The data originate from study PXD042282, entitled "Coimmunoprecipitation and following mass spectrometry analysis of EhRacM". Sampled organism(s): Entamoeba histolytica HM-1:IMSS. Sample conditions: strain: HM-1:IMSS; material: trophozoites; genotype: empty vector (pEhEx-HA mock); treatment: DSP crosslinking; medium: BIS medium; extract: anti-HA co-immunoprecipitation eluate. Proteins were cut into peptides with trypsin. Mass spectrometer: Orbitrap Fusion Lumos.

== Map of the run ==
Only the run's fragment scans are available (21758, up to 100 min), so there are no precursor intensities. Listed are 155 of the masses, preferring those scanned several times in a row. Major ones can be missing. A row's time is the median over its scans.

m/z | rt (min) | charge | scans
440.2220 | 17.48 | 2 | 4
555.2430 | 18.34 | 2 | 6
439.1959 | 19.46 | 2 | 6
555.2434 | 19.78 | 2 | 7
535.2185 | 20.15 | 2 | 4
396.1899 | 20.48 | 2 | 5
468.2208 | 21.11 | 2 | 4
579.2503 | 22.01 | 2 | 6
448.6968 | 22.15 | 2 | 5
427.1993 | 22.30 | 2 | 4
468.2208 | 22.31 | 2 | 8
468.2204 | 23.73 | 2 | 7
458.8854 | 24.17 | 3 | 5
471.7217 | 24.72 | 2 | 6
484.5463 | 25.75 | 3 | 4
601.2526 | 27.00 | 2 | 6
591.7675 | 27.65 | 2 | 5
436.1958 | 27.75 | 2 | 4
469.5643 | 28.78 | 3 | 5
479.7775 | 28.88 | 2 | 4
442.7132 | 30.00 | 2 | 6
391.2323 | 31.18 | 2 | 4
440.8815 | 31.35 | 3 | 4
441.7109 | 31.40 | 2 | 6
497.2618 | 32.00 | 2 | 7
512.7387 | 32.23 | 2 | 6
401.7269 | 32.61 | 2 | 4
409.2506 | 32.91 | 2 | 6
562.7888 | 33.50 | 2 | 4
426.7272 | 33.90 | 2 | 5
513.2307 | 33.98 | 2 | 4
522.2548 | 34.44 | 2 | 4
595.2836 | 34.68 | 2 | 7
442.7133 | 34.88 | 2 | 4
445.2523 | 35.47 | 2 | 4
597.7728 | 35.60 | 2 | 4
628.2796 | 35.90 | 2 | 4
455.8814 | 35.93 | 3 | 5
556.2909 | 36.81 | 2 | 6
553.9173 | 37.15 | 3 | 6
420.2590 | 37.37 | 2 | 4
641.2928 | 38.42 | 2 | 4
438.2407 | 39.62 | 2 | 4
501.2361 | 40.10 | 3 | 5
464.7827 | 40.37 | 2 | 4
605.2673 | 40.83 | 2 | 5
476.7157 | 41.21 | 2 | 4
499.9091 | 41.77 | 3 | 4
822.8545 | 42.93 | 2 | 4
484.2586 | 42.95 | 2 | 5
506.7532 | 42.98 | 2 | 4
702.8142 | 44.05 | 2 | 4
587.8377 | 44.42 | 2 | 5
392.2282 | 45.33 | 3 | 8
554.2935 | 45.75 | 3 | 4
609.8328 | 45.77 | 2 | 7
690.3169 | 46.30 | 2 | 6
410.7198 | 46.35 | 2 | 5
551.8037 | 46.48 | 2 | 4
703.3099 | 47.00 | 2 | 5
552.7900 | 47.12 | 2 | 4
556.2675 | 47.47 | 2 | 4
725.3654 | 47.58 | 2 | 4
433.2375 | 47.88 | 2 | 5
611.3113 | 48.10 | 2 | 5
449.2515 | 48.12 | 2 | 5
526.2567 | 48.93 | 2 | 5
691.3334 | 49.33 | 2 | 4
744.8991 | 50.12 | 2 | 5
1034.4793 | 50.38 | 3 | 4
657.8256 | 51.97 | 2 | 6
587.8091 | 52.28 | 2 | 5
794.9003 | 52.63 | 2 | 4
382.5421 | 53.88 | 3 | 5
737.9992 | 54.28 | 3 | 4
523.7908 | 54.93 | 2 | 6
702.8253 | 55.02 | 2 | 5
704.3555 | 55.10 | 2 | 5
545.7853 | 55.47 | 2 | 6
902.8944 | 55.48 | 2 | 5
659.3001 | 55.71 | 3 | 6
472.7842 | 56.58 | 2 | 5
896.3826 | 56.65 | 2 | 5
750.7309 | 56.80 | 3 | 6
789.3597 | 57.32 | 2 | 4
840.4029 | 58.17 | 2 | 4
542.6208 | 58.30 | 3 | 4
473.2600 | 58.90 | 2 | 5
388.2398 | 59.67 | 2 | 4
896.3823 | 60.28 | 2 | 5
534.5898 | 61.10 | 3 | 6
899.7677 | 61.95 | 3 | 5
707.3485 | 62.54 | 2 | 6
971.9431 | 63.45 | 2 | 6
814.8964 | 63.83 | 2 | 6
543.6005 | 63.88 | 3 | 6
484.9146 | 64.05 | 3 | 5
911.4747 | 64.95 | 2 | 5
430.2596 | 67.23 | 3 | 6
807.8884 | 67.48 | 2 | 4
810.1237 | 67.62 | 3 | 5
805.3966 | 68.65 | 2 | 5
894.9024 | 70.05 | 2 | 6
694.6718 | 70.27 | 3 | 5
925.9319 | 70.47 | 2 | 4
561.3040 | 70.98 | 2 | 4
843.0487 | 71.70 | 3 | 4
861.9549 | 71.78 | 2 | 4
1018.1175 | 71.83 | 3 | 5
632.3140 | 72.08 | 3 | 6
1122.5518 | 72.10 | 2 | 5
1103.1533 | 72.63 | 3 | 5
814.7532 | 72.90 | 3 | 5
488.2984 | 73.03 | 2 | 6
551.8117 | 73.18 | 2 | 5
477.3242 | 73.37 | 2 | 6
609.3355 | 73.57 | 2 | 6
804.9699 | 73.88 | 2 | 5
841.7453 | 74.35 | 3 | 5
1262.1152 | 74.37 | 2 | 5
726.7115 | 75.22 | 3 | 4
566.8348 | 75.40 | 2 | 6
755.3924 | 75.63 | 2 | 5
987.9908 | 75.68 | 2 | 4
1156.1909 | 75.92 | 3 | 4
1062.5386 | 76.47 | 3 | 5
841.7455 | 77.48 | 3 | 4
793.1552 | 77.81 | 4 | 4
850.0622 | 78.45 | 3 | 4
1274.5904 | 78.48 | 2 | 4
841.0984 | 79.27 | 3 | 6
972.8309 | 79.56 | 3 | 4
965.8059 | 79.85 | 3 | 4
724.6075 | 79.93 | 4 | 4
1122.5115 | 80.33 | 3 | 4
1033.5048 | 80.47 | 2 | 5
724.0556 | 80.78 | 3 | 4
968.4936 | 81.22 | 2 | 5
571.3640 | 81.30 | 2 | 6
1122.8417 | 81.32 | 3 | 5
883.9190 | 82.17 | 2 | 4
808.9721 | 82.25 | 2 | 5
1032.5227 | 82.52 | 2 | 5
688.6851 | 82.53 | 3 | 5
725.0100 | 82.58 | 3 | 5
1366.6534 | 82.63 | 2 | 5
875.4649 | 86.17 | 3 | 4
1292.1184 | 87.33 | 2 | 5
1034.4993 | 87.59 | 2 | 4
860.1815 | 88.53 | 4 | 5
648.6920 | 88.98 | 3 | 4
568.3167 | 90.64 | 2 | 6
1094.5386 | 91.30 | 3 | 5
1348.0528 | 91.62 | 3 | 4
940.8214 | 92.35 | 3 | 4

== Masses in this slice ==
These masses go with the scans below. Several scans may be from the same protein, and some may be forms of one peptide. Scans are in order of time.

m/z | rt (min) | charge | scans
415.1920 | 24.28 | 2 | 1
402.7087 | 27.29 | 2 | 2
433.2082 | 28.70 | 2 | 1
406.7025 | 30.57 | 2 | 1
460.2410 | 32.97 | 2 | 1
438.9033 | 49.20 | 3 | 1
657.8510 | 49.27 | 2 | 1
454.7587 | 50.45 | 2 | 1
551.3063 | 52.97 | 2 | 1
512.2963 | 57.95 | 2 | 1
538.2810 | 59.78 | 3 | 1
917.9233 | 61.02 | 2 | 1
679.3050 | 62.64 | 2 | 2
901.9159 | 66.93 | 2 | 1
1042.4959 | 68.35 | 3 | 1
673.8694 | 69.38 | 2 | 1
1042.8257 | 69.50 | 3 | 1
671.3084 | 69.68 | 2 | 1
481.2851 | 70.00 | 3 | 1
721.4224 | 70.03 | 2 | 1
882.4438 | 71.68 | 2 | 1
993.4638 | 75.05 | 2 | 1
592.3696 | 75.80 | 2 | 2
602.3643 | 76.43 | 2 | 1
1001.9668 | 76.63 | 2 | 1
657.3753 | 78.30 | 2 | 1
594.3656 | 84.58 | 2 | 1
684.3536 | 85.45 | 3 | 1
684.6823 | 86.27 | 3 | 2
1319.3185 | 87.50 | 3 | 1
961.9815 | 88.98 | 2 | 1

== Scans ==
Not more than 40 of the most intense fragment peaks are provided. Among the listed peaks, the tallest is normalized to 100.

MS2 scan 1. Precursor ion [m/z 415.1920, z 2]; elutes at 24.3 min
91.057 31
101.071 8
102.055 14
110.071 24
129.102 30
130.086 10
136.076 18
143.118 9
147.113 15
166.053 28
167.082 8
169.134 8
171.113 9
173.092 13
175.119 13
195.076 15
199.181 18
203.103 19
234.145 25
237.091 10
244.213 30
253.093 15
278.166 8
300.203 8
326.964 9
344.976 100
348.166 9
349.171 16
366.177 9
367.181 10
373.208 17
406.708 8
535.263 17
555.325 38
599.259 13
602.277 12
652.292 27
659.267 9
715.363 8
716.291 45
Assignments: 147.113 y1 +K, 234.145 y2 +S, 349.171 y3 +N[+0.9840], 659.267 y5 +YM[+15.9949], 716.291 y6 +G, 171.113 b2 +IG, 129.102 y1-H2O, 130.086 y1-NH3, 652.292 y6-CH4SO, 143.118 a2, 136.076 immonium Y
Best match: IGYM[+15.9949]N[+0.9840]SK (secure)
From: Protein transport protein Sec24, putative (EHI_048310, A0A8U0WPL7)

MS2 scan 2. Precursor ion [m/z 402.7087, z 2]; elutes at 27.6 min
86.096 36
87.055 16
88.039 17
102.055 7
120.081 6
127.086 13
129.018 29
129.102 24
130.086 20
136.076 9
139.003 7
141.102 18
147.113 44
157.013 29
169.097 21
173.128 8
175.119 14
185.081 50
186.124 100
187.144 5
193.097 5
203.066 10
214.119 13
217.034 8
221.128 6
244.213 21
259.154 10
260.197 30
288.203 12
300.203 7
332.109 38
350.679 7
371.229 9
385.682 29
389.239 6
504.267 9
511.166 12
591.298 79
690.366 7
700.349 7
Assignments: 147.113 y1 +K, 260.197 y2 +I, 389.239 y3 +E, 504.267 y4 +D, 591.298 y5 +S, 690.366 y6 +V, 214.119 b2 +NV, 129.102 y1-H2O, 130.086 y1-NH3, 371.229 y3-H2O, 87.055 a1, 186.124 a2, 203.066 internal-SD, 332.109 internal-SDE, 86.096 immonium L/I, 88.039 immonium D, 102.055 immonium E
Best match: NVSDEIK (secure)
From: Protein transport protein Sec24, putative (EHI_048310, A0A8U0WPL7)

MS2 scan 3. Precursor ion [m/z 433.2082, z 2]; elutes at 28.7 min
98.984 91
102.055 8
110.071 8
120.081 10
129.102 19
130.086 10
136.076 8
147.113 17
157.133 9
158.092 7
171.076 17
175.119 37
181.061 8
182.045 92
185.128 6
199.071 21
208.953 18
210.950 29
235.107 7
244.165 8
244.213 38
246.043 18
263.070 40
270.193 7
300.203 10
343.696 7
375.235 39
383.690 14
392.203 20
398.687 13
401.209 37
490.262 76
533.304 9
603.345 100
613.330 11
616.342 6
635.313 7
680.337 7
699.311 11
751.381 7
Assignments: 175.119 y1 +R, 375.235 y3 +TV, 490.262 y4 +D, 603.345 y5 +I, 263.070 b2 +DM[+15.9949], 158.092 y1-NH3, 199.071 b2-CH4SO, 401.209 p-CH4SO 2+
Best match: DM[+15.9949]IDTVR (secure)
From: Protein transport protein Sec24, putative (EHI_048310, A0A8U0WPL7)

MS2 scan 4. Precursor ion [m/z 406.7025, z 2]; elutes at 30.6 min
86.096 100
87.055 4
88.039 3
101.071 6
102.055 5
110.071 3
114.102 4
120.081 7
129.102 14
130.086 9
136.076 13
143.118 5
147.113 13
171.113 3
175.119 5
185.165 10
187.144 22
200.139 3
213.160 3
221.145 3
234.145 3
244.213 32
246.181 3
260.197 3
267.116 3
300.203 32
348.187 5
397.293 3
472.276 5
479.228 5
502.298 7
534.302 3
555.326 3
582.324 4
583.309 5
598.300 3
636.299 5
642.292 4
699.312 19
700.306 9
Compared with scan 1, this peptide measures about 16.98 Da lighter. The peaks in common include scan 1's b2, y1 and y2. Shifted by that mass: scan 1's y5 to 642.292, y6 to 699.312.
Assignments: 147.113 y1 +K, 234.145 y2 +S, 348.187 y3 +N, 479.228 y4 +M, 642.292 y5 +Y, 699.312 y6 +G, 171.113 b2 +IG, 129.102 y1-H2O, 130.086 y1-NH3, 143.118 a2, 86.096 immonium L/I, 87.055 immonium N, 136.076 immonium Y
Best match: IGYMNSK (secure)
From: Protein transport protein Sec24, putative (EHI_048310, A0A8U0WPL7)

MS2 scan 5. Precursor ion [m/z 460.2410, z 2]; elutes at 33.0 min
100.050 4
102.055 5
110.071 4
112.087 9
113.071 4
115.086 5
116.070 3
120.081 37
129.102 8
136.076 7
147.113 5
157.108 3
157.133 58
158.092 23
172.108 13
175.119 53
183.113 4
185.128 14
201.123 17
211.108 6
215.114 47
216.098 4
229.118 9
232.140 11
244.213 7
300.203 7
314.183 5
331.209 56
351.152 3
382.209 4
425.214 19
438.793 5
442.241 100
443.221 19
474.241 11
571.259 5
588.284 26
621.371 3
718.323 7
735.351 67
Assignments: 175.119 y1 +R, 474.241 y4 +NNA, 588.284 y5 +N, 735.351 y6 +F, 185.128 b2 +AI, 157.108 y1-H2O, 158.092 y1-NH3, 571.259 y5-NH3, 718.323 y6-NH3, 314.183 b3-H2O, 157.133 a2, 112.087 immonium R-NH3, 120.081 immonium F
Best match: AIFNNNAR (secure)
From: Cysteine proteinase, putative (EHI_168240, A0A8U0WQ39)

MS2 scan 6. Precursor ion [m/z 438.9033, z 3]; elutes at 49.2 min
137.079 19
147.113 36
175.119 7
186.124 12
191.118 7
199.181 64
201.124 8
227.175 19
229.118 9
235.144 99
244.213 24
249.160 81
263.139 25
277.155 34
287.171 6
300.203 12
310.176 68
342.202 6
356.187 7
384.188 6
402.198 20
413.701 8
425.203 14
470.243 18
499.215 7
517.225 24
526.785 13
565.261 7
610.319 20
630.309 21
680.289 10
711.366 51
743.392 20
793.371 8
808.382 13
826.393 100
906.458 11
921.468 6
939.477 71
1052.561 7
Assignments: 147.113 y1 +K, 310.176 y2 +Y, 425.203 y3 +D, 277.155 y4 2+ +K, 610.319 y5 +G, 711.366 y6 +T, 356.187 y6 2+, 826.393 y7 +D, 413.701 y7 2+, 939.477 y8 +L, 470.243 y8 2+, 1052.561 y9 +L, 526.785 y9 2+, 263.139 b2 +VY, 808.382 y7-H2O, 921.468 y8-H2O, 235.144 a2, 186.124 internal-GK, 199.181 internal-LL-CO, 201.124 internal-LD-CO, 227.175 internal-LL, 229.118 internal-LD, 287.171 internal-TGK, 342.202 internal-LLD, 402.198 internal-DTGK
Best match: VYLLDTGKDYK (secure)
From: Protein transport protein Sec24, putative (EHI_048310, A0A8U0WPL7)

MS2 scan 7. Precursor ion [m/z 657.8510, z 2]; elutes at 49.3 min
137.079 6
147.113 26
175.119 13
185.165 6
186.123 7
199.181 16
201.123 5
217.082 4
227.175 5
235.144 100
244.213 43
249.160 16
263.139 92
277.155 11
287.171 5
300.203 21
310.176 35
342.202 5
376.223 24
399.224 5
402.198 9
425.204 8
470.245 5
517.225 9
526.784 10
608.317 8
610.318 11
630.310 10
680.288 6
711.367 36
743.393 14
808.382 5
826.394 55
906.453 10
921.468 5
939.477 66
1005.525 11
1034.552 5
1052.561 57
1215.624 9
Same neutral mass as scan 6, at another charge and at about the same time. The peaks in common include that scan's y3, y5, y6, y7, y8, y8 2+, y9 and y9 2+.
Assignments: 147.113 y1 +K, 310.176 y2 +Y, 425.204 y3 +D, 610.318 y5 +GK, 711.367 y6 +T, 826.394 y7 +D, 939.477 y8 +L, 470.245 y8 2+, 1052.561 y9 +L, 526.784 y9 2+, 1215.624 y10 +Y, 608.317 y10 2+, 263.139 b2 +VY, 376.223 b3 +L, 1005.525 b9, 808.382 y7-H2O, 921.468 y8-H2O, 1034.552 y9-H2O, 235.144 a2, 186.123 internal-GK, 199.181 internal-LL-CO, 217.082 internal-DT, 227.175 internal-LL, 249.160 internal-YL-CO, 277.155 internal-YL, 287.171 internal-TGK, 342.202 internal-LLD, 402.198 internal-DTGK
Best match: VYLLDTGKDYK (secure)
From: Protein transport protein Sec24, putative (EHI_048310, A0A8U0WPL7)

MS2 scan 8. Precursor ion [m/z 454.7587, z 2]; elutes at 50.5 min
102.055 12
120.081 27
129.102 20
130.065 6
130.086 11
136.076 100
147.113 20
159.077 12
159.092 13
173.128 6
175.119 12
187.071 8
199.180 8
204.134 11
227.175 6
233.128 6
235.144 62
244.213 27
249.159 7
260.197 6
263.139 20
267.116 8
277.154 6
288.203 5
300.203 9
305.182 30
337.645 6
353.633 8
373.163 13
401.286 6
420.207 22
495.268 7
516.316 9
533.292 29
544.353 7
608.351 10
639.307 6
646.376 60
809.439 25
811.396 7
Compared with scan 7, this peptide measures about 406.18 Da lighter. Recurring here: scan 7's b2 and y1. Shifted by that mass: scan 7's y5 to 204.134 (y2 here), y6 to 305.182 (y3 here), y7 to 420.207 (y4 here), y8 to 533.292 (y5 here), y9 to 646.376 (y6 here).
Assignments: 147.113 y1 +K, 204.134 y2 +G, 305.182 y3 +T, 420.207 y4 +D, 533.292 y5 +L, 646.376 y6 +L, 809.439 y7 +Y, 263.139 b2 +VY, 129.102 y1-H2O, 130.086 y1-NH3, 235.144 a2, 159.077 internal-TG, 199.180 internal-LL-CO, 227.175 internal-LL, 249.159 internal-YL-CO, 277.154 internal-YL, 136.076 immonium Y
Best match: VYLLDTGK (secure)
From: Protein transport protein Sec24, putative (EHI_048310, A0A8U0WPL7)

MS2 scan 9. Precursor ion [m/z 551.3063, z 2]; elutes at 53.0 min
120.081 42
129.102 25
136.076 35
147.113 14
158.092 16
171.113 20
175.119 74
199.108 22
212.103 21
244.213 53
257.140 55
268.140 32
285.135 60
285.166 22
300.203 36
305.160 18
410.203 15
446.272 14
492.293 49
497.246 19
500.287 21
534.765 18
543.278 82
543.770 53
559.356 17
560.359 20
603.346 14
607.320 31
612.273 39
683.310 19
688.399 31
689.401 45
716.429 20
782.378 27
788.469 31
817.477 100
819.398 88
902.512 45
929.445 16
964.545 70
Assignments: 175.119 y1 +R, 603.346 y5, 716.429 y6 +I, 817.477 y7 +T, 964.545 y8 +F, 285.135 b2 +HF, 158.092 y1-NH3, 257.140 a2, 120.081 immonium F
Best match: HFTIVESLR (secure)
From: Cysteine proteinase, putative (EHI_168240, A0A8U0WQ39)

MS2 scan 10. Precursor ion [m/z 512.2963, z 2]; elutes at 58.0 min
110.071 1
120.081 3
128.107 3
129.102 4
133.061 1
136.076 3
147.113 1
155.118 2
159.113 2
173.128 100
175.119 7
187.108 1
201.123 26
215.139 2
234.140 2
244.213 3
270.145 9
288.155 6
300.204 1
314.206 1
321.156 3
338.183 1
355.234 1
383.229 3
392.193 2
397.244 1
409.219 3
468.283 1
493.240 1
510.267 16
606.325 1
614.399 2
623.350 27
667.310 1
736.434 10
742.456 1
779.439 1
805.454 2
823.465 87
Assignments: 175.119 y1 +R, 338.183 y2 +Y, 409.219 y3 +A, 510.267 y4 +T, 623.350 y5 +L, 736.434 y6 +I, 823.465 y7 +S, 201.123 b2 +TV, 288.155 b3 +S, 321.156 y2-NH3, 392.193 y3-NH3, 493.240 y4-NH3, 606.325 y5-NH3, 805.454 y7-H2O, 270.145 b3-H2O, 383.229 b4-H2O, 173.128 a2, 159.113 internal-VS-CO, 187.108 internal-VS, 215.139 internal-LT, 314.206 internal-SIL, 136.076 immonium Y
Best match: TVSILTAYR (secure)
From: Protein transport protein Sec24, putative (EHI_048310, A0A8U0WPL7)

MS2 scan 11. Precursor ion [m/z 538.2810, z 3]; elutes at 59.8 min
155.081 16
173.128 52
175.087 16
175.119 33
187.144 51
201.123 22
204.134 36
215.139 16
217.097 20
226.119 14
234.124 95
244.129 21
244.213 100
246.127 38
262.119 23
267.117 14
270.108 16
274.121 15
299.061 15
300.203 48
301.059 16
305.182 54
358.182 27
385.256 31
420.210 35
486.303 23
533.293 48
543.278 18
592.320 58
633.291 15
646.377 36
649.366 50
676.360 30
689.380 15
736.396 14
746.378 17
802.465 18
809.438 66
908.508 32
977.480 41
Compared with scan 8, this peptide measures about 704.32 Da heavier. Shared peaks include scan 8's y2, y3, y4, y5, y6 and y7.
Assignments: 204.134 y2 +GK, 305.182 y3 +T, 420.210 y4 +D, 533.293 y5 +L, 646.377 y6 +L, 809.438 y7 +Y, 908.508 y8 +V, 676.360 y12 2+, 262.119 b2 +NF, 234.124 a2
Best match: NFAEDKVYLLDTGK (secure)
From: Protein transport protein Sec24, putative (EHI_048310, A0A8U0WPL7)
Apparently also in the isolation window: FSHFLM[+15.9949]TSYTPLR, 3+, precursor 539.27. Ions: 175.119 y1, 385.256 y3, 486.303 y4, 649.366 y5, 736.396 y6

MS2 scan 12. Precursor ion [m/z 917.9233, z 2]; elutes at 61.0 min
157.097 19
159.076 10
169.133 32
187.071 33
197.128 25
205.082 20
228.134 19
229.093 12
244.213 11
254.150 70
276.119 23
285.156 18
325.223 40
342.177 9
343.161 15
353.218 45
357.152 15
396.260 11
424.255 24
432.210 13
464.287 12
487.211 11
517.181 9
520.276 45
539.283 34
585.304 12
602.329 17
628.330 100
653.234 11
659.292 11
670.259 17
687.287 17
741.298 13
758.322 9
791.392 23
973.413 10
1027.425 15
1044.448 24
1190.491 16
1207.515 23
Assignments: 205.082 y2 +DA, 276.119 y3 +A, 432.210 y5 +GV, 628.330 y7 +PV, 791.392 y8 +Y, 229.093 b2 +NN, 357.152 b3 +Q, 517.181 b4 +C[+57.0215], 687.287 b6 +GI, 758.322 b7 +A, 973.413 b10 +SGA, 1044.448 b11 +A, 1207.515 b12 +Y, 187.071 y2-H2O, 670.259 b6-NH3, 741.298 b7-NH3, 1027.425 b11-NH3, 1190.491 b12-NH3, 659.292 a6, 157.097 internal-VG, 159.076 internal-AS, 169.133 internal-PV-CO, 197.128 internal-PV, 228.134 internal-GVA, 254.150 internal-PVG, 343.161 internal-GVAD, 353.218 internal-PVGV, 424.255 internal-PVGVA, 539.283 internal-PVGVAD
Best match: NNQC[+57.0215]GIASGAAYPVGVADA (secure)
From: Cysteine proteinase, putative (EHI_168240, A0A8U0WQ39)

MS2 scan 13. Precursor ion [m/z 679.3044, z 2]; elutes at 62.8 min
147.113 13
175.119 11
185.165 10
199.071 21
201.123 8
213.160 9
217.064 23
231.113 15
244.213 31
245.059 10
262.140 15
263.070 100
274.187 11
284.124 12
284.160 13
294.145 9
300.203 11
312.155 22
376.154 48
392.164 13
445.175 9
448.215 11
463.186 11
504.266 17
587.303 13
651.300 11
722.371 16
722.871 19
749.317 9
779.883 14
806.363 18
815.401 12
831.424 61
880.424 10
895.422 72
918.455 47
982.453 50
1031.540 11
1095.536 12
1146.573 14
Assignments: 147.113 y1 +K, 262.140 y2 +D, 504.266 y4 +LE, 651.300 y5 +M[+15.9949], 895.422 y7 +PF, 448.215 y7 2+, 982.453 y8 +S, 1095.536 y9 +L, 263.070 b2 +M[+15.9949]D, 376.154 b3 +L, 463.186 b4 +S, 587.303 y5-CH4SO, 831.424 y7-CH4SO, 918.455 y8-CH4SO, 1031.540 y9-CH4SO, 1146.573 y10-CH4SO, 199.071 b2-CH4SO, 245.059 b2-H2O, 312.155 b3-CH4SO, 445.175 b4-H2O, 201.123 internal-LS, 392.164 internal-PFM[+15.9949], 749.317 internal-PFM[+15.9949]LED
Best match: M[+15.9949]DLSPFM[+15.9949]LEDK (secure)
From: Protein transport protein Sec24, putative (EHI_048310, A0A8U0WPL7)

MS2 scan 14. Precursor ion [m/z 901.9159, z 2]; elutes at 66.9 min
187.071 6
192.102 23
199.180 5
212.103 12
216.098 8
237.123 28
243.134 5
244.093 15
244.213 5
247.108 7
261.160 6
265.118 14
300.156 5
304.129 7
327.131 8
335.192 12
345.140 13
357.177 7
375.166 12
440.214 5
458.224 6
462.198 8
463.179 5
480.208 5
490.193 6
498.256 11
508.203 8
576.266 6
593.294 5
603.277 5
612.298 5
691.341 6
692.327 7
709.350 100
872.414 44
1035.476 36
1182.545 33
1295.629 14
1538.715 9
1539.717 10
Assignments: 335.192 y3 +STK, 498.256 y4 +Y, 612.298 y5 +N, 709.350 y6 +P, 872.414 y7 +Y, 1035.476 y8 +Y, 1182.545 y9 +F, 1295.629 y10 +L, 1538.715 y13 +GGE, 265.118 b2 +YT, 508.203 b5 +GGE, 691.341 y6-H2O, 692.327 y6-NH3, 247.108 b2-H2O, 304.129 b3-H2O, 490.193 b5-H2O, 603.277 b6-H2O, 237.123 a2, 480.208 a5, 187.071 internal-GE, 212.103 internal-PN, 216.098 internal-TGG, 243.134 internal-EL, 244.093 internal-GGE, 261.160 internal-LF, 300.156 internal-GEL, 345.140 internal-TGGE, 357.177 internal-GGEL, 375.166 internal-YPN, 462.198 internal-PNYS, 1539.717 y13 13C
Best match: YTGGELFYYPNYSTK (secure)
From: Protein transport protein Sec24, putative (EHI_048310, A0A8U0WPL7)

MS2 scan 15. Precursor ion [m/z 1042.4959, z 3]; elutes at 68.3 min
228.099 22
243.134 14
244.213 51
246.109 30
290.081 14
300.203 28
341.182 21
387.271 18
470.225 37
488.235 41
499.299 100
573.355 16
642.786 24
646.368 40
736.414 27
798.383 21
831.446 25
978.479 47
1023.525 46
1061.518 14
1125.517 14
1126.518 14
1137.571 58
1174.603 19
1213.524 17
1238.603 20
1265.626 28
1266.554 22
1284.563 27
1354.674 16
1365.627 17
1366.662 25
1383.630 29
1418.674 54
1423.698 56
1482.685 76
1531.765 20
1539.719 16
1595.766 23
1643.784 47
Assignments: 387.271 y3 +IVR, 573.355 y4 +W, 736.414 y5 +Y, 1023.525 y8 +GTE, 1137.571 y9 +N, 1265.626 y10 +Q, 1366.662 y11 +T, 1423.698 y12 +G, 1643.784 y14 +GY, 290.081 b2 +EC[+57.0215], 1213.524 b11, 1284.563 b12 +A, 642.786 b12 2+, 1383.630 b13 +V, 1539.719 b15 +VG, 1266.554 b12-H2O, 1365.627 b13-H2O
Best match: EC[+57.0215]SSTQLNHGVAVVGYGTQNGTEYWIVR (secure)
From: Cysteine proteinase, putative (EHI_168240, A0A8U0WQ39)

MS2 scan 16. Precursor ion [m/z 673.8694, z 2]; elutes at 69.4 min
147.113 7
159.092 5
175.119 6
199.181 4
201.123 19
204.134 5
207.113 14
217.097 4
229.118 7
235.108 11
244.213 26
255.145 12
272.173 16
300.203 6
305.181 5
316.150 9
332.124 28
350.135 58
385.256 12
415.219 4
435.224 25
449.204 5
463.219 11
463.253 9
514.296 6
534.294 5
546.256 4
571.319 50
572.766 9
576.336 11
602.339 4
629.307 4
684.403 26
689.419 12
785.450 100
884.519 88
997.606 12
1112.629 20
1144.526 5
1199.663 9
Assignments: 175.119 y1 +R, 272.173 y2 +P, 385.256 y3 +I, 514.296 y4 +E, 571.319 y5 +G, 684.403 y6 +I, 785.450 y7 +T, 884.519 y8 +V, 997.606 y9 +I, 1112.629 y10 +D, 1199.663 y11 +S, 235.108 b2 +FS, 350.135 b3 +D, 463.219 b4 +I, 255.145 y2-NH3, 217.097 b2-H2O, 332.124 b3-H2O, 207.113 a2, 435.224 a4, 201.123 internal-VT, 229.118 internal-DI, 316.150 internal-SDI, 415.219 internal-SDIV
Best match: FSDIVTIGEIPR (secure)
From: Protein transport protein Sec24, putative (EHI_048310, A0A8U0WPL7)
Apparently also in the isolation window: FESHKGEITDIQSDANDILLGTTGK, 4+, precursor 673.09. Ions: 147.113 y1, 204.134 y2, 305.181 y3, 463.253 y5, 576.336 y6, 629.307 b5, 689.419 y7, 1144.526 b10

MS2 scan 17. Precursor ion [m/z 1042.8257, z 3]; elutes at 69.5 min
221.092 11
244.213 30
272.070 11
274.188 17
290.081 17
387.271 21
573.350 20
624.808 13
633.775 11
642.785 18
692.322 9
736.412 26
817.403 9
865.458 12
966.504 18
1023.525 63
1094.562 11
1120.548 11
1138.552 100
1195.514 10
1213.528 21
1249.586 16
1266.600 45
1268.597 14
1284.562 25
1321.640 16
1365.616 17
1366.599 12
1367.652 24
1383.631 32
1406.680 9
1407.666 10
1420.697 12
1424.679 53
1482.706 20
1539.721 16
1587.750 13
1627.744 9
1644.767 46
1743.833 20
Compared with scan 15, this peptide measures about 0.99 Da heavier. Shared peaks include that scan's b12, b12 2+, b13, b15, y3, y4, y5 and y8. Shifted by that mass: scan 15's y9 to 1138.552, y10 to 1266.600, y11 to 1367.652, y12 to 1424.679, y14 to 1644.767.
Assignments: 274.188 y2 +VR, 387.271 y3 +I, 573.350 y4 +W, 736.412 y5 +Y, 865.458 y6 +E, 966.504 y7 +T, 1023.525 y8 +G, 1138.552 y9 +N[+0.9840], 1266.600 y10 +Q, 1367.652 y11 +T, 1424.679 y12 +G, 1587.750 y13 +Y, 1644.767 y14 +G, 1743.833 y15 +V, 290.081 b2 +EC[+57.0215], 1213.528 b11, 1284.562 b12 +A, 642.785 b12 2+, 1383.631 b13 +V, 692.322 b13 2+, 1482.706 b14 +V, 1539.721 b15 +G, 1120.548 y9-H2O, 1249.586 y10-NH3, 624.808 y10-H2O 2+, 1406.680 y12-H2O, 1407.666 y12-NH3, 1627.744 y14-NH3, 272.070 b2-H2O, 1195.514 b11-H2O, 633.775 b12-H2O 2+, 1365.616 b13-H2O, 1366.599 b13-NH3, 221.092 internal-GY
Best match: EC[+57.0215]SSTQLNHGVAVVGYGTQN[+0.9840]GTEYWIVR (secure)
From: Cysteine proteinase, putative (EHI_168240, A0A8U0WQ39)

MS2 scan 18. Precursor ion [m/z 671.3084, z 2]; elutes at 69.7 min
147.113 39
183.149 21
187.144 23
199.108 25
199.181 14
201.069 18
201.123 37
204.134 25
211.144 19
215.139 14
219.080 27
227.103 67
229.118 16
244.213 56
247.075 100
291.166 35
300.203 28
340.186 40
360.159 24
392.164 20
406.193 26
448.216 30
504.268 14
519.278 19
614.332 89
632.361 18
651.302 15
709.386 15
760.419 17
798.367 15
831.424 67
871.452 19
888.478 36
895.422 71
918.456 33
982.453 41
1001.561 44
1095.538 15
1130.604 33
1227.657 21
Compared with scan 13, the neutral mass is about 15.99 Da lighter. The peaks in common include scan 13's y1, y4, y5, y7, y7 2+, y8 and y9. Shifted by that mass: that scan's b2 to 247.075, b3 to 360.159.
Assignments: 147.113 y1 +K, 504.268 y4 +LED, 651.302 y5 +M[+15.9949], 798.367 y6 +F, 895.422 y7 +P, 448.216 y7 2+, 982.453 y8 +S, 1095.538 y9 +L, 247.075 b2 +MD, 360.159 b3 +L, 831.424 y7-CH4SO, 918.456 y8-CH4SO, 219.080 a2, 392.164 internal-PFM[+15.9949]
Best match: MDLSPFM[+15.9949]LEDK (secure)
From: Protein transport protein Sec24, putative (EHI_048310, A0A8U0WPL7)
Apparently also in the isolation window: IPEIQQLIDSGK, 2+, precursor 670.87. Ions: 204.134 y2, 211.144 b2, 291.166 y3, 340.186 b3, 406.193 y4, 519.278 y5, 632.361 y6, 709.386 b6, 760.419 y7, 888.478 y8, 1001.561 y9, 1130.604 y10, 1227.657 y11

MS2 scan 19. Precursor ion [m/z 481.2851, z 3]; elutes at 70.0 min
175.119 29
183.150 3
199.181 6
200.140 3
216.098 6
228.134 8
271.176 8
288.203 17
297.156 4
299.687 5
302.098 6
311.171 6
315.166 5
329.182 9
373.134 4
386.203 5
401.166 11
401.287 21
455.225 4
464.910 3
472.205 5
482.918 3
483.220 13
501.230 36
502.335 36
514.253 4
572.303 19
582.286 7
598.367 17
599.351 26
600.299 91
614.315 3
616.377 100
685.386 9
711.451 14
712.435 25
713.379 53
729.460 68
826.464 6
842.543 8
Assignments: 175.119 y1 +R, 288.203 y2 +I, 401.287 y3 +L, 502.335 y4 +T, 616.377 y5 +N, 729.460 y6 +L, 842.543 y7 +I, 200.140 b2 +KA, 315.166 b3 +D, 386.203 b4 +A, 501.230 b5 +D, 600.299 b6 +V, 713.379 b7 +I, 826.464 b8 +L, 271.176 y2-NH3, 598.367 y5-H2O, 599.351 y5-NH3, 299.687 y5-H2O 2+, 711.451 y6-H2O, 712.435 y6-NH3, 297.156 b3-H2O, 483.220 b5-H2O, 582.286 b6-H2O, 572.303 a6, 685.386 a7, 216.098 internal-NT, 228.134 internal-LN, 302.098 internal-DAD, 311.171 internal-LNT-H2O, 329.182 internal-LNT, 373.134 internal-ADAD, 401.166 internal-DADV
Best match: KADADVILNTLIR (secure)
From: Protein transport protein Sec24, putative (EHI_048310, A0A8U0WPL7)

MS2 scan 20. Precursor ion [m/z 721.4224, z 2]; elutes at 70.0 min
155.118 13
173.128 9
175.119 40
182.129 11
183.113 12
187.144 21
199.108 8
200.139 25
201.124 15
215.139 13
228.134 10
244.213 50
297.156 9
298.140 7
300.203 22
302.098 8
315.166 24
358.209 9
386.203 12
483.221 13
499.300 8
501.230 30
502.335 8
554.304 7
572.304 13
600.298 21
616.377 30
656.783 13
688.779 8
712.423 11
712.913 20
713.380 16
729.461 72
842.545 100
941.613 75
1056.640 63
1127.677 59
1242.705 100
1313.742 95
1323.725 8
Same neutral mass as scan 19, at another charge and at about the same time. The peaks in common include that scan's b5, b6, b7, y1, y4, y5, y6 and y7.
Assignments: 175.119 y1 +R, 502.335 y4 +TLI, 616.377 y5 +N, 729.461 y6 +L, 842.545 y7 +I, 941.613 y8 +V, 1056.640 y9 +D, 1127.677 y10 +A, 1242.705 y11 +D, 1313.742 y12 +A, 200.139 b2 +KA, 315.166 b3 +D, 386.203 b4 +A, 501.230 b5 +D, 600.298 b6 +V, 713.380 b7 +I, 182.129 b2-H2O, 183.113 b2-NH3, 297.156 b3-H2O, 298.140 b3-NH3, 483.221 b5-H2O, 358.209 a4, 572.304 a6, 712.423 p-H2O 2+, 712.913 p-NH3 2+, 187.144 internal-TL-CO, 215.139 internal-TL, 228.134 internal-LN, 302.098 internal-DAD
Best match: KADADVILNTLIR (secure)
From: Protein transport protein Sec24, putative (EHI_048310, A0A8U0WPL7)

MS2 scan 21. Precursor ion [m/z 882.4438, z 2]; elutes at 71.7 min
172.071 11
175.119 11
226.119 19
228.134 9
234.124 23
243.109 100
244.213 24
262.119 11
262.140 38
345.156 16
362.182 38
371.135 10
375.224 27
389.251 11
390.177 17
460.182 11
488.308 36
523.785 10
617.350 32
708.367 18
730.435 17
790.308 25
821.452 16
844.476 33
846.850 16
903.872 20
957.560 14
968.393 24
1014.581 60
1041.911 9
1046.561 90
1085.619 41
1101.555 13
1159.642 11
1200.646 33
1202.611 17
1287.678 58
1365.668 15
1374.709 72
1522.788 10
Assignments: 262.140 y2 +DK, 375.224 y3 +L, 488.308 y4 +L, 617.350 y5 +E, 730.435 y6 +I, 844.476 y7 +N, 957.560 y8 +L, 1014.581 y9 +G, 1085.619 y10 +A, 1200.646 y11 +D, 1287.678 y12 +S, 1374.709 y13 +S, 243.109 b3 +AGN, 390.177 b4 +F, 460.182 b5-NH3, 362.182 a4, 172.071 internal-GN, 228.134 internal-LN, 234.124 internal-NF-CO, 262.119 internal-NF
Best match: AGNFSSDAGLNIELLDK (secure)
From: Protein transport protein Sec24, putative (EHI_048310, A0A8U0WPL7)

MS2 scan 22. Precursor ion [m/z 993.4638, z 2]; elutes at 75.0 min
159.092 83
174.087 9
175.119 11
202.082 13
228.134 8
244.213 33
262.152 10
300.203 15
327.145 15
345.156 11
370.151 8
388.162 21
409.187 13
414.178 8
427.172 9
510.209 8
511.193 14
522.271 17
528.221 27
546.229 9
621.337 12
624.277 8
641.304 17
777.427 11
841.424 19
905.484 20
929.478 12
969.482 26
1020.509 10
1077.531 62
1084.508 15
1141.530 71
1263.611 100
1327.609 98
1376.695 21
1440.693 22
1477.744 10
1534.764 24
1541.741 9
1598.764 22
Assignments: 175.119 y1 +R, 262.152 y2 +S, 409.187 y3 +M[+15.9949], 522.271 y4 +L, 621.337 y5 +V, 841.424 y7 +GY, 969.482 y8 +Q, 1084.508 y9 +D, 1141.530 y10 +G, 1327.609 y11 +W, 1440.693 y12 +I, 1541.741 y13 +T, 1598.764 y14 +G, 202.082 b2 +NS, 388.162 b3 +W, 546.229 b5 +GT, 777.427 y7-CH4SO, 905.484 y8-CH4SO, 1020.509 y9-CH4SO, 1077.531 y10-CH4SO, 1263.611 y11-CH4SO, 1376.695 y12-CH4SO, 1477.744 y13-CH4SO, 1534.764 y14-CH4SO, 370.151 b3-H2O, 427.172 b4-H2O, 528.221 b5-H2O, 641.304 b6-H2O, 174.087 a2, 327.145 internal-WGT-H2O, 345.156 internal-WGT, 159.092 immonium W
Best match: NSWGTIWGDQGYVLM[+15.9949]SR (secure)
From: Cysteine proteinase, putative (EHI_168240, A0A8U0WQ39)

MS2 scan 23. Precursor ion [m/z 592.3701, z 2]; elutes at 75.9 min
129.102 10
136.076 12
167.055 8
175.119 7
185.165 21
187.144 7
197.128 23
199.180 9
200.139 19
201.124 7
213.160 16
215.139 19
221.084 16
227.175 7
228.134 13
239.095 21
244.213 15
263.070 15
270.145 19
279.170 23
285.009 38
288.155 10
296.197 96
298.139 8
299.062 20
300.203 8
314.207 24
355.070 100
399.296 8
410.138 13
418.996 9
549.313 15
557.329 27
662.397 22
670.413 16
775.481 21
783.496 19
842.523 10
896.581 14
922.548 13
Assignments: 557.329 y5, 279.170 y5 2+, 670.413 y6 +L, 783.496 y7 +L, 896.581 y8 +L, 288.155 b3 +SSI, 129.102 y1-H2O, 314.207 y3-NH3, 270.145 b3-H2O
Best match: SSILLLPEALK (probable)
From: Protein transport protein Sec24, putative (EHI_048310, A0A8U0WPL7)

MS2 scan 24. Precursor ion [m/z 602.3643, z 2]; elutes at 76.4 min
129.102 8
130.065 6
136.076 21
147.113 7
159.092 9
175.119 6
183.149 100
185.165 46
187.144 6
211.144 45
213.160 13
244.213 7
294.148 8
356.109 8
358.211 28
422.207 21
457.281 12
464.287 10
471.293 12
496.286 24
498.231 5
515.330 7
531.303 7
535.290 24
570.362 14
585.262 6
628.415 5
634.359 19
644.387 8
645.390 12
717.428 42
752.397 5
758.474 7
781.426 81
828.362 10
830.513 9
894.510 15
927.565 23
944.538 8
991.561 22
Assignments: 147.113 y1 +K, 294.148 y2 +M[+15.9949], 422.207 y4 +GA, 535.290 y5 +L, 634.359 y6 +V, 781.426 y7 +F, 894.510 y8 +I, 991.561 y9 +P, 496.286 y9 2+, 213.160 b2 +LV, 570.362 b5 +PIF, 129.102 y1-H2O, 471.293 y5-CH4SO, 717.428 y7-CH4SO, 830.513 y8-CH4SO, 927.565 y9-CH4SO, 464.287 y9-CH4SO 2+, 185.165 a2, 183.149 internal-PI-CO, 211.144 internal-PI, 358.211 internal-PIF, 457.281 internal-VPIF
Best match: LVPIFVLGAM[+15.9949]K (secure)
From: Protein transport protein Sec24, putative (EHI_048310, A0A8U0WPL7)

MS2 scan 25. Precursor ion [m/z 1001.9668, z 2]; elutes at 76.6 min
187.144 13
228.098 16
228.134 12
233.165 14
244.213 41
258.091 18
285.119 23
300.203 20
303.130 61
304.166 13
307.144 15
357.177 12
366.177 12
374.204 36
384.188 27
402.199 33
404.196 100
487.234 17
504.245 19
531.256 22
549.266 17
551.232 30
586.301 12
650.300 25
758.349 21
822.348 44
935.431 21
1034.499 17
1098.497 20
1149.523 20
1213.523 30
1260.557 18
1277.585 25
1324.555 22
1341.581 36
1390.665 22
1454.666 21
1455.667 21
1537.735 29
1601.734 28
Assignments: 307.144 y2 +C[+57.0215]K, 404.196 y3 +P, 551.232 y4 +M[+15.9949], 650.300 y5 +V, 822.348 y7 +GD, 935.431 y8 +L, 1098.497 y9 +Y, 1213.523 y10 +D, 1341.581 y11 +Q, 1454.666 y12 +I, 1601.734 y13 +F, 303.130 b4, 402.199 b5 +V, 549.266 b6 +F, 487.234 y4-CH4SO, 586.301 y5-CH4SO, 758.349 y7-CH4SO, 1034.499 y9-CH4SO, 1149.523 y10-CH4SO, 1277.585 y11-CH4SO, 1324.555 y11-NH3, 1390.665 y12-CH4SO, 1537.735 y13-CH4SO, 228.098 b3-H2O, 285.119 b4-H2O, 384.188 b5-H2O, 531.256 b6-H2O, 374.204 a5, 228.134 internal-AGV, 258.091 internal-PC[+57.0215], 304.166 internal-GVF, 357.177 internal-IQD, 504.245 internal-FIQD, 1455.667 y12 13C
Best match: SSAGVFIQDYLGDVM[+15.9949]PC[+57.0215]K (secure)
From: Protein transport protein Sec24, putative (EHI_048310, A0A8U0WPL7)

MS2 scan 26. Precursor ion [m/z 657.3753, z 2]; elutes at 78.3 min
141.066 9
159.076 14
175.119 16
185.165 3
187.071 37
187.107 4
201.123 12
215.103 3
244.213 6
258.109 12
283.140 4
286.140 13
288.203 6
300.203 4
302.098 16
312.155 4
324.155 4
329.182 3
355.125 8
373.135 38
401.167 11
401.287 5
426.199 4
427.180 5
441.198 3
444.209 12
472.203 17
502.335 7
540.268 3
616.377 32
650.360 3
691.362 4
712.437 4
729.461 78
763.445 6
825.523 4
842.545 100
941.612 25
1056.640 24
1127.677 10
Compared with scan 20, this peptide measures about 128.09 Da lighter. Recurring here: that scan's y1, y4, y5, y6, y7, y8, y9 and y10. Shifted by that mass: that scan's b3 to 187.071 (b2 here), b4 to 258.109 (b3 here), b5 to 373.135 (b4 here), b6 to 472.203 (b5 here).
Assignments: 175.119 y1 +R, 288.203 y2 +I, 401.287 y3 +L, 502.335 y4 +T, 616.377 y5 +N, 729.461 y6 +L, 842.545 y7 +I, 941.612 y8 +V, 1056.640 y9 +D, 1127.677 y10 +A, 187.071 b2 +AD, 258.109 b3 +A, 373.135 b4 +D, 472.203 b5 +V, 712.437 y6-NH3, 825.523 y7-NH3, 355.125 b4-H2O, 159.076 a2, 444.209 a5, 187.107 internal-DV-CO, 215.103 internal-DV, 286.140 internal-ADV, 302.098 internal-DAD, 329.182 internal-LNT, 401.167 internal-DADV
Best match: ADADVILNTLIR (secure)
From: Protein transport protein Sec24, putative (EHI_048310, A0A8U0WPL7)

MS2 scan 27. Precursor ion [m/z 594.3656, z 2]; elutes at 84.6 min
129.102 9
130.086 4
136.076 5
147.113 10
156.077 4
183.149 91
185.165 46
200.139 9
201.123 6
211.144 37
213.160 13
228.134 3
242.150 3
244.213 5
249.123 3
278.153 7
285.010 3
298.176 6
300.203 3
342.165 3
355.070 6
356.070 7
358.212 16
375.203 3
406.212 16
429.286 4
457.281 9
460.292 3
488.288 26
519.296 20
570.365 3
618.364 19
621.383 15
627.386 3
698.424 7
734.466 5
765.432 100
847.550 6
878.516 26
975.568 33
Compared with scan 24, the neutral mass is about 16.00 Da lighter. Recurring here: that scan's b2, b5 and y1. Shifted by that mass: scan 24's y2 to 278.153, y4 to 406.212, y5 to 519.296, y6 to 618.364, y7 to 765.432.
Assignments: 147.113 y1 +K, 278.153 y2 +M, 406.212 y4 +GA, 519.296 y5 +L, 618.364 y6 +V, 765.432 y7 +F, 878.516 y8 +I, 975.568 y9 +P, 488.288 y9 2+, 213.160 b2 +LV, 570.365 b5 +PIF, 129.102 y1-H2O, 130.086 y1-NH3, 185.165 a2, 183.149 internal-PI-CO, 211.144 internal-PI, 242.150 internal-LGA, 358.212 internal-PIF, 457.281 internal-VPIF, 627.386 internal-PIFVLG
Best match: LVPIFVLGAMK (secure)
From: Protein transport protein Sec24, putative (EHI_048310, A0A8U0WPL7)

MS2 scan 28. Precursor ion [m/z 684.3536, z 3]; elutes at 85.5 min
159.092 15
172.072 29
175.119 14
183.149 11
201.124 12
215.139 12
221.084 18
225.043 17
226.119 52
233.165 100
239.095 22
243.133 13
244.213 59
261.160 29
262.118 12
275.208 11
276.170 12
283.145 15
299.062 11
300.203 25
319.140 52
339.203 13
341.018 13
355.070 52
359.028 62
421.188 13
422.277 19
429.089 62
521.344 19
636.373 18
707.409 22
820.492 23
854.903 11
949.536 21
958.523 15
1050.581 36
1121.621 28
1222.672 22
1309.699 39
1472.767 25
Assignments: 275.208 y2 +KK, 422.277 y3 +F, 521.344 y4 +V, 636.373 y5 +D, 707.409 y6 +A, 820.492 y7 +L, 949.536 y8 +E, 1050.581 y9 +T, 1121.621 y10 +A, 1222.672 y11 +T, 1309.699 y12 +S, 1472.767 y13 +Y, 261.160 b2 +IF, 233.165 a2, 319.140 internal-FNG
Best match: IFNGFYSTATELADVFKK (secure)
From: Protein transport protein Sec24, putative (EHI_048310, A0A8U0WPL7)

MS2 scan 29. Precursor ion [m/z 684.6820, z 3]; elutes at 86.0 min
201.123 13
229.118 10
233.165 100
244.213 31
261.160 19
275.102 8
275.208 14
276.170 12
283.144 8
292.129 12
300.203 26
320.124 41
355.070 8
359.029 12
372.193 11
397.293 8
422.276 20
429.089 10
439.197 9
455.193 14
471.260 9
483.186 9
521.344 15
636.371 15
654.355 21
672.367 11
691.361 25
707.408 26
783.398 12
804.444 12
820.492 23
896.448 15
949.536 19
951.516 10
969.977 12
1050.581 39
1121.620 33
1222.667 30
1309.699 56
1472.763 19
Compared with scan 28, the neutral mass is about 0.99 Da heavier. The peaks in common include scan 28's y6, y7, y8, y9, y10, y11, y12 and y13.
Assignments: 275.208 y2 +KK, 422.276 y3 +F, 521.344 y4 +V, 636.371 y5 +D, 707.408 y6 +A, 820.492 y7 +L, 949.536 y8 +E, 1050.581 y9 +T, 1121.620 y10 +A, 1222.667 y11 +T, 1309.699 y12 +S, 1472.763 y13 +Y, 896.448 y16 2+ +N[+0.9840]GF, 969.977 y17 2+ +F, 261.160 b2 +IF, 233.165 a2, 276.170 internal-FK, 320.124 internal-FN[+0.9840]G, 455.193 internal-GFYS, 483.186 internal-N[+0.9840]GFY
Best match: IFN[+0.9840]GFYSTATELADVFKK (probable)
From: Protein transport protein Sec24, putative (EHI_048310, A0A8U0WPL7)

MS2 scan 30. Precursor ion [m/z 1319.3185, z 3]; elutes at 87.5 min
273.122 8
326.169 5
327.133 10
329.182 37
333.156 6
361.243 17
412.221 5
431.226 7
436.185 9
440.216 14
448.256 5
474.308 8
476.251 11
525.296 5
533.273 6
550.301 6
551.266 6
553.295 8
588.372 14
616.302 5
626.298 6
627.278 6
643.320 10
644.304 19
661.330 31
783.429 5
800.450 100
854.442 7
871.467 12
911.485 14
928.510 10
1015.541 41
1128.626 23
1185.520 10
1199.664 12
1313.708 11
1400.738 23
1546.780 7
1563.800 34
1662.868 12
Assignments: 361.243 y3 +LTK, 588.372 y5 +NL, 800.450 y7 +PD, 928.510 y8 +Q, 1015.541 y9 +S, 1128.626 y10 +L, 1199.664 y11 +A, 1313.708 y12 +N, 1400.738 y13 +S, 1563.800 y14 +Y, 1662.868 y15 +V, 329.182 b3 +TNL, 476.251 b4 +F, 533.273 b5 +G, 661.330 b6 +Q, 871.467 b8 +PI, 783.429 y7-NH3, 911.485 y8-NH3, 1546.780 y14-NH3, 643.320 b6-H2O, 644.304 b6-NH3, 854.442 b8-NH3, 448.256 a4, 273.122 internal-SNA, 326.169 internal-PID, 333.156 internal-FGQ, 436.185 internal-YSNA, 440.216 internal-PDNL, 553.295 internal-PDNLL
Best match: TNLFGQPIDLM[+15.9949]NNQQDFTSLVYSNALSQPDNLLTK (probable)
From: Protein transport protein Sec24, putative (EHI_048310, A0A8U0WPL7)

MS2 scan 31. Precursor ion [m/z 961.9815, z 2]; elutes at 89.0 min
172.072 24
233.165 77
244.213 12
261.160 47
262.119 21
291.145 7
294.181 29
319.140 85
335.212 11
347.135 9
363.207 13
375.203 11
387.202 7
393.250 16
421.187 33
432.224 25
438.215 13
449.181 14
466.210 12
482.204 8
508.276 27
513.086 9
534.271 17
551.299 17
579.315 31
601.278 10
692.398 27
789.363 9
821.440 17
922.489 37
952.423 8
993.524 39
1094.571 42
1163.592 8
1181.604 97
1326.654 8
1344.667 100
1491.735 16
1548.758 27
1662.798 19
Relative to scan 28, this peptide measures about 128.09 Da lighter. Shared peaks include that scan's b2. Moved by the same mass: that scan's y3 to 294.181 (y2 here), y4 to 393.250 (y3 here), y5 to 508.276 (y4 here), y6 to 579.315 (y5 here), y7 to 692.398 (y6 here).
Assignments: 294.181 y2 +FK, 393.250 y3 +V, 508.276 y4 +D, 579.315 y5 +A, 692.398 y6 +L, 821.440 y7 +E, 922.489 y8 +T, 993.524 y9 +A, 1094.571 y10 +T, 1181.604 y11 +S, 1491.735 y13 +FY, 1548.758 y14 +G, 1662.798 y15 +N, 261.160 b2 +IF, 375.203 b3 +N, 432.224 b4 +G, 1163.592 y11-H2O, 233.165 a2, 172.072 internal-NG, 262.119 internal-FN, 319.140 internal-FNG, 466.210 internal-FNGF, 482.204 internal-NGFY
Best match: IFNGFYSTATELADVFK (secure)
From: Protein transport protein Sec24, putative (EHI_048310, A0A8U0WPL7)

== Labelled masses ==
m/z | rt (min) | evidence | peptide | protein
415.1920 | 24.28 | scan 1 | IGYM[+15.9949]N[+0.9840]SK | Protein transport protein Sec24, putative (A0A8U0WPL7)
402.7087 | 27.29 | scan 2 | NVSDEIK | Protein transport protein Sec24, putative (A0A8U0WPL7)
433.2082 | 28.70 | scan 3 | DM[+15.9949]IDTVR | Protein transport protein Sec24, putative (A0A8U0WPL7)
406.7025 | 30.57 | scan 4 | IGYMNSK | Protein transport protein Sec24, putative (A0A8U0WPL7)
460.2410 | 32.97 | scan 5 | AIFNNNAR | Cysteine proteinase, putative (A0A8U0WQ39)
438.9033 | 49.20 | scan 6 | VYLLDTGKDYK | Protein transport protein Sec24, putative (A0A8U0WPL7)
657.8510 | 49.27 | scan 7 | VYLLDTGKDYK | Protein transport protein Sec24, putative (A0A8U0WPL7)
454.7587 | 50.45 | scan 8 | VYLLDTGK | Protein transport protein Sec24, putative (A0A8U0WPL7)
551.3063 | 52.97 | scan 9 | HFTIVESLR | Cysteine proteinase, putative (A0A8U0WQ39)
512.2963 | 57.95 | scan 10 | TVSILTAYR | Protein transport protein Sec24, putative (A0A8U0WPL7)
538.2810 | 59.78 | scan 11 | NFAEDKVYLLDTGK | Protein transport protein Sec24, putative (A0A8U0WPL7)
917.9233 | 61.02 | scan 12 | NNQC[+57.0215]GIASGAAYPVGVADA | Cysteine proteinase, putative (A0A8U0WQ39)
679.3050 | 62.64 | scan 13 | M[+15.9949]DLSPFM[+15.9949]LEDK | Protein transport protein Sec24, putative (A0A8U0WPL7)
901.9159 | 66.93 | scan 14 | YTGGELFYYPNYSTK | Protein transport protein Sec24, putative (A0A8U0WPL7)
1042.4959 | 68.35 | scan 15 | EC[+57.0215]SSTQLNHGVAVVGYGTQNGTEYWIVR | Cysteine proteinase, putative (A0A8U0WQ39)
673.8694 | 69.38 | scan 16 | FSDIVTIGEIPR | Protein transport protein Sec24, putative (A0A8U0WPL7)
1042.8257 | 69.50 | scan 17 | EC[+57.0215]SSTQLNHGVAVVGYGTQN[+0.9840]GTEYWIVR | Cysteine proteinase, putative (A0A8U0WQ39)
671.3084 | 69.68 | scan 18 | MDLSPFM[+15.9949]LEDK | Protein transport protein Sec24, putative (A0A8U0WPL7)
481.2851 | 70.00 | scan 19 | KADADVILNTLIR | Protein transport protein Sec24, putative (A0A8U0WPL7)
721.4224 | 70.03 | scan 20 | KADADVILNTLIR | Protein transport protein Sec24, putative (A0A8U0WPL7)
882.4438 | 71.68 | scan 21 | AGNFSSDAGLNIELLDK | Protein transport protein Sec24, putative (A0A8U0WPL7)
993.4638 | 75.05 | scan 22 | NSWGTIWGDQGYVLM[+15.9949]SR | Cysteine proteinase, putative (A0A8U0WQ39)
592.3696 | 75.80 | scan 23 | SSILLLPEALK | Protein transport protein Sec24, putative (A0A8U0WPL7)
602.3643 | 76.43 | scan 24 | LVPIFVLGAM[+15.9949]K | Protein transport protein Sec24, putative (A0A8U0WPL7)
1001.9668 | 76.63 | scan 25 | SSAGVFIQDYLGDVM[+15.9949]PC[+57.0215]K | Protein transport protein Sec24, putative (A0A8U0WPL7)
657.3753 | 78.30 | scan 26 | ADADVILNTLIR | Protein transport protein Sec24, putative (A0A8U0WPL7)
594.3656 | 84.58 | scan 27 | LVPIFVLGAMK | Protein transport protein Sec24, putative (A0A8U0WPL7)
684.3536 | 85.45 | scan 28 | IFNGFYSTATELADVFKK | Protein transport protein Sec24, putative (A0A8U0WPL7)
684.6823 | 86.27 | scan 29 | IFN[+0.9840]GFYSTATELADVFKK | Protein transport protein Sec24, putative (A0A8U0WPL7)
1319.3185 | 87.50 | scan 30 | TNLFGQPIDLM[+15.9949]NNQQDFTSLVYSNALSQPDNLLTK | Protein transport protein Sec24, putative (A0A8U0WPL7)
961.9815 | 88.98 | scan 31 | IFNGFYSTATELADVFK | Protein transport protein Sec24, putative (A0A8U0WPL7)

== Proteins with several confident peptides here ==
- Scans 1, 2, 3, 4, 6, 7, 8, 10, 11, 13, 14, 16, 18, 19, 20, 21, 23, 24, 25, 26, 27, 28, 29, 30 and 31: 19 peptides of Protein transport protein Sec24, putative (EHI_048310, A0A8U0WPL7). These scans cover residues 465-491, 518-549, 587-616, 621-646, 655-676, 755-771, 777-818 and 842-852 of its 876 residues.
- Scans 5, 9, 12, 15, 17 and 22: 5 peptides of Cysteine proteinase, putative (EHI_168240, A0A8U0WQ39). These scans cover residues 26-34, 37-44, 253-297 and 300-318 of its 318 residues.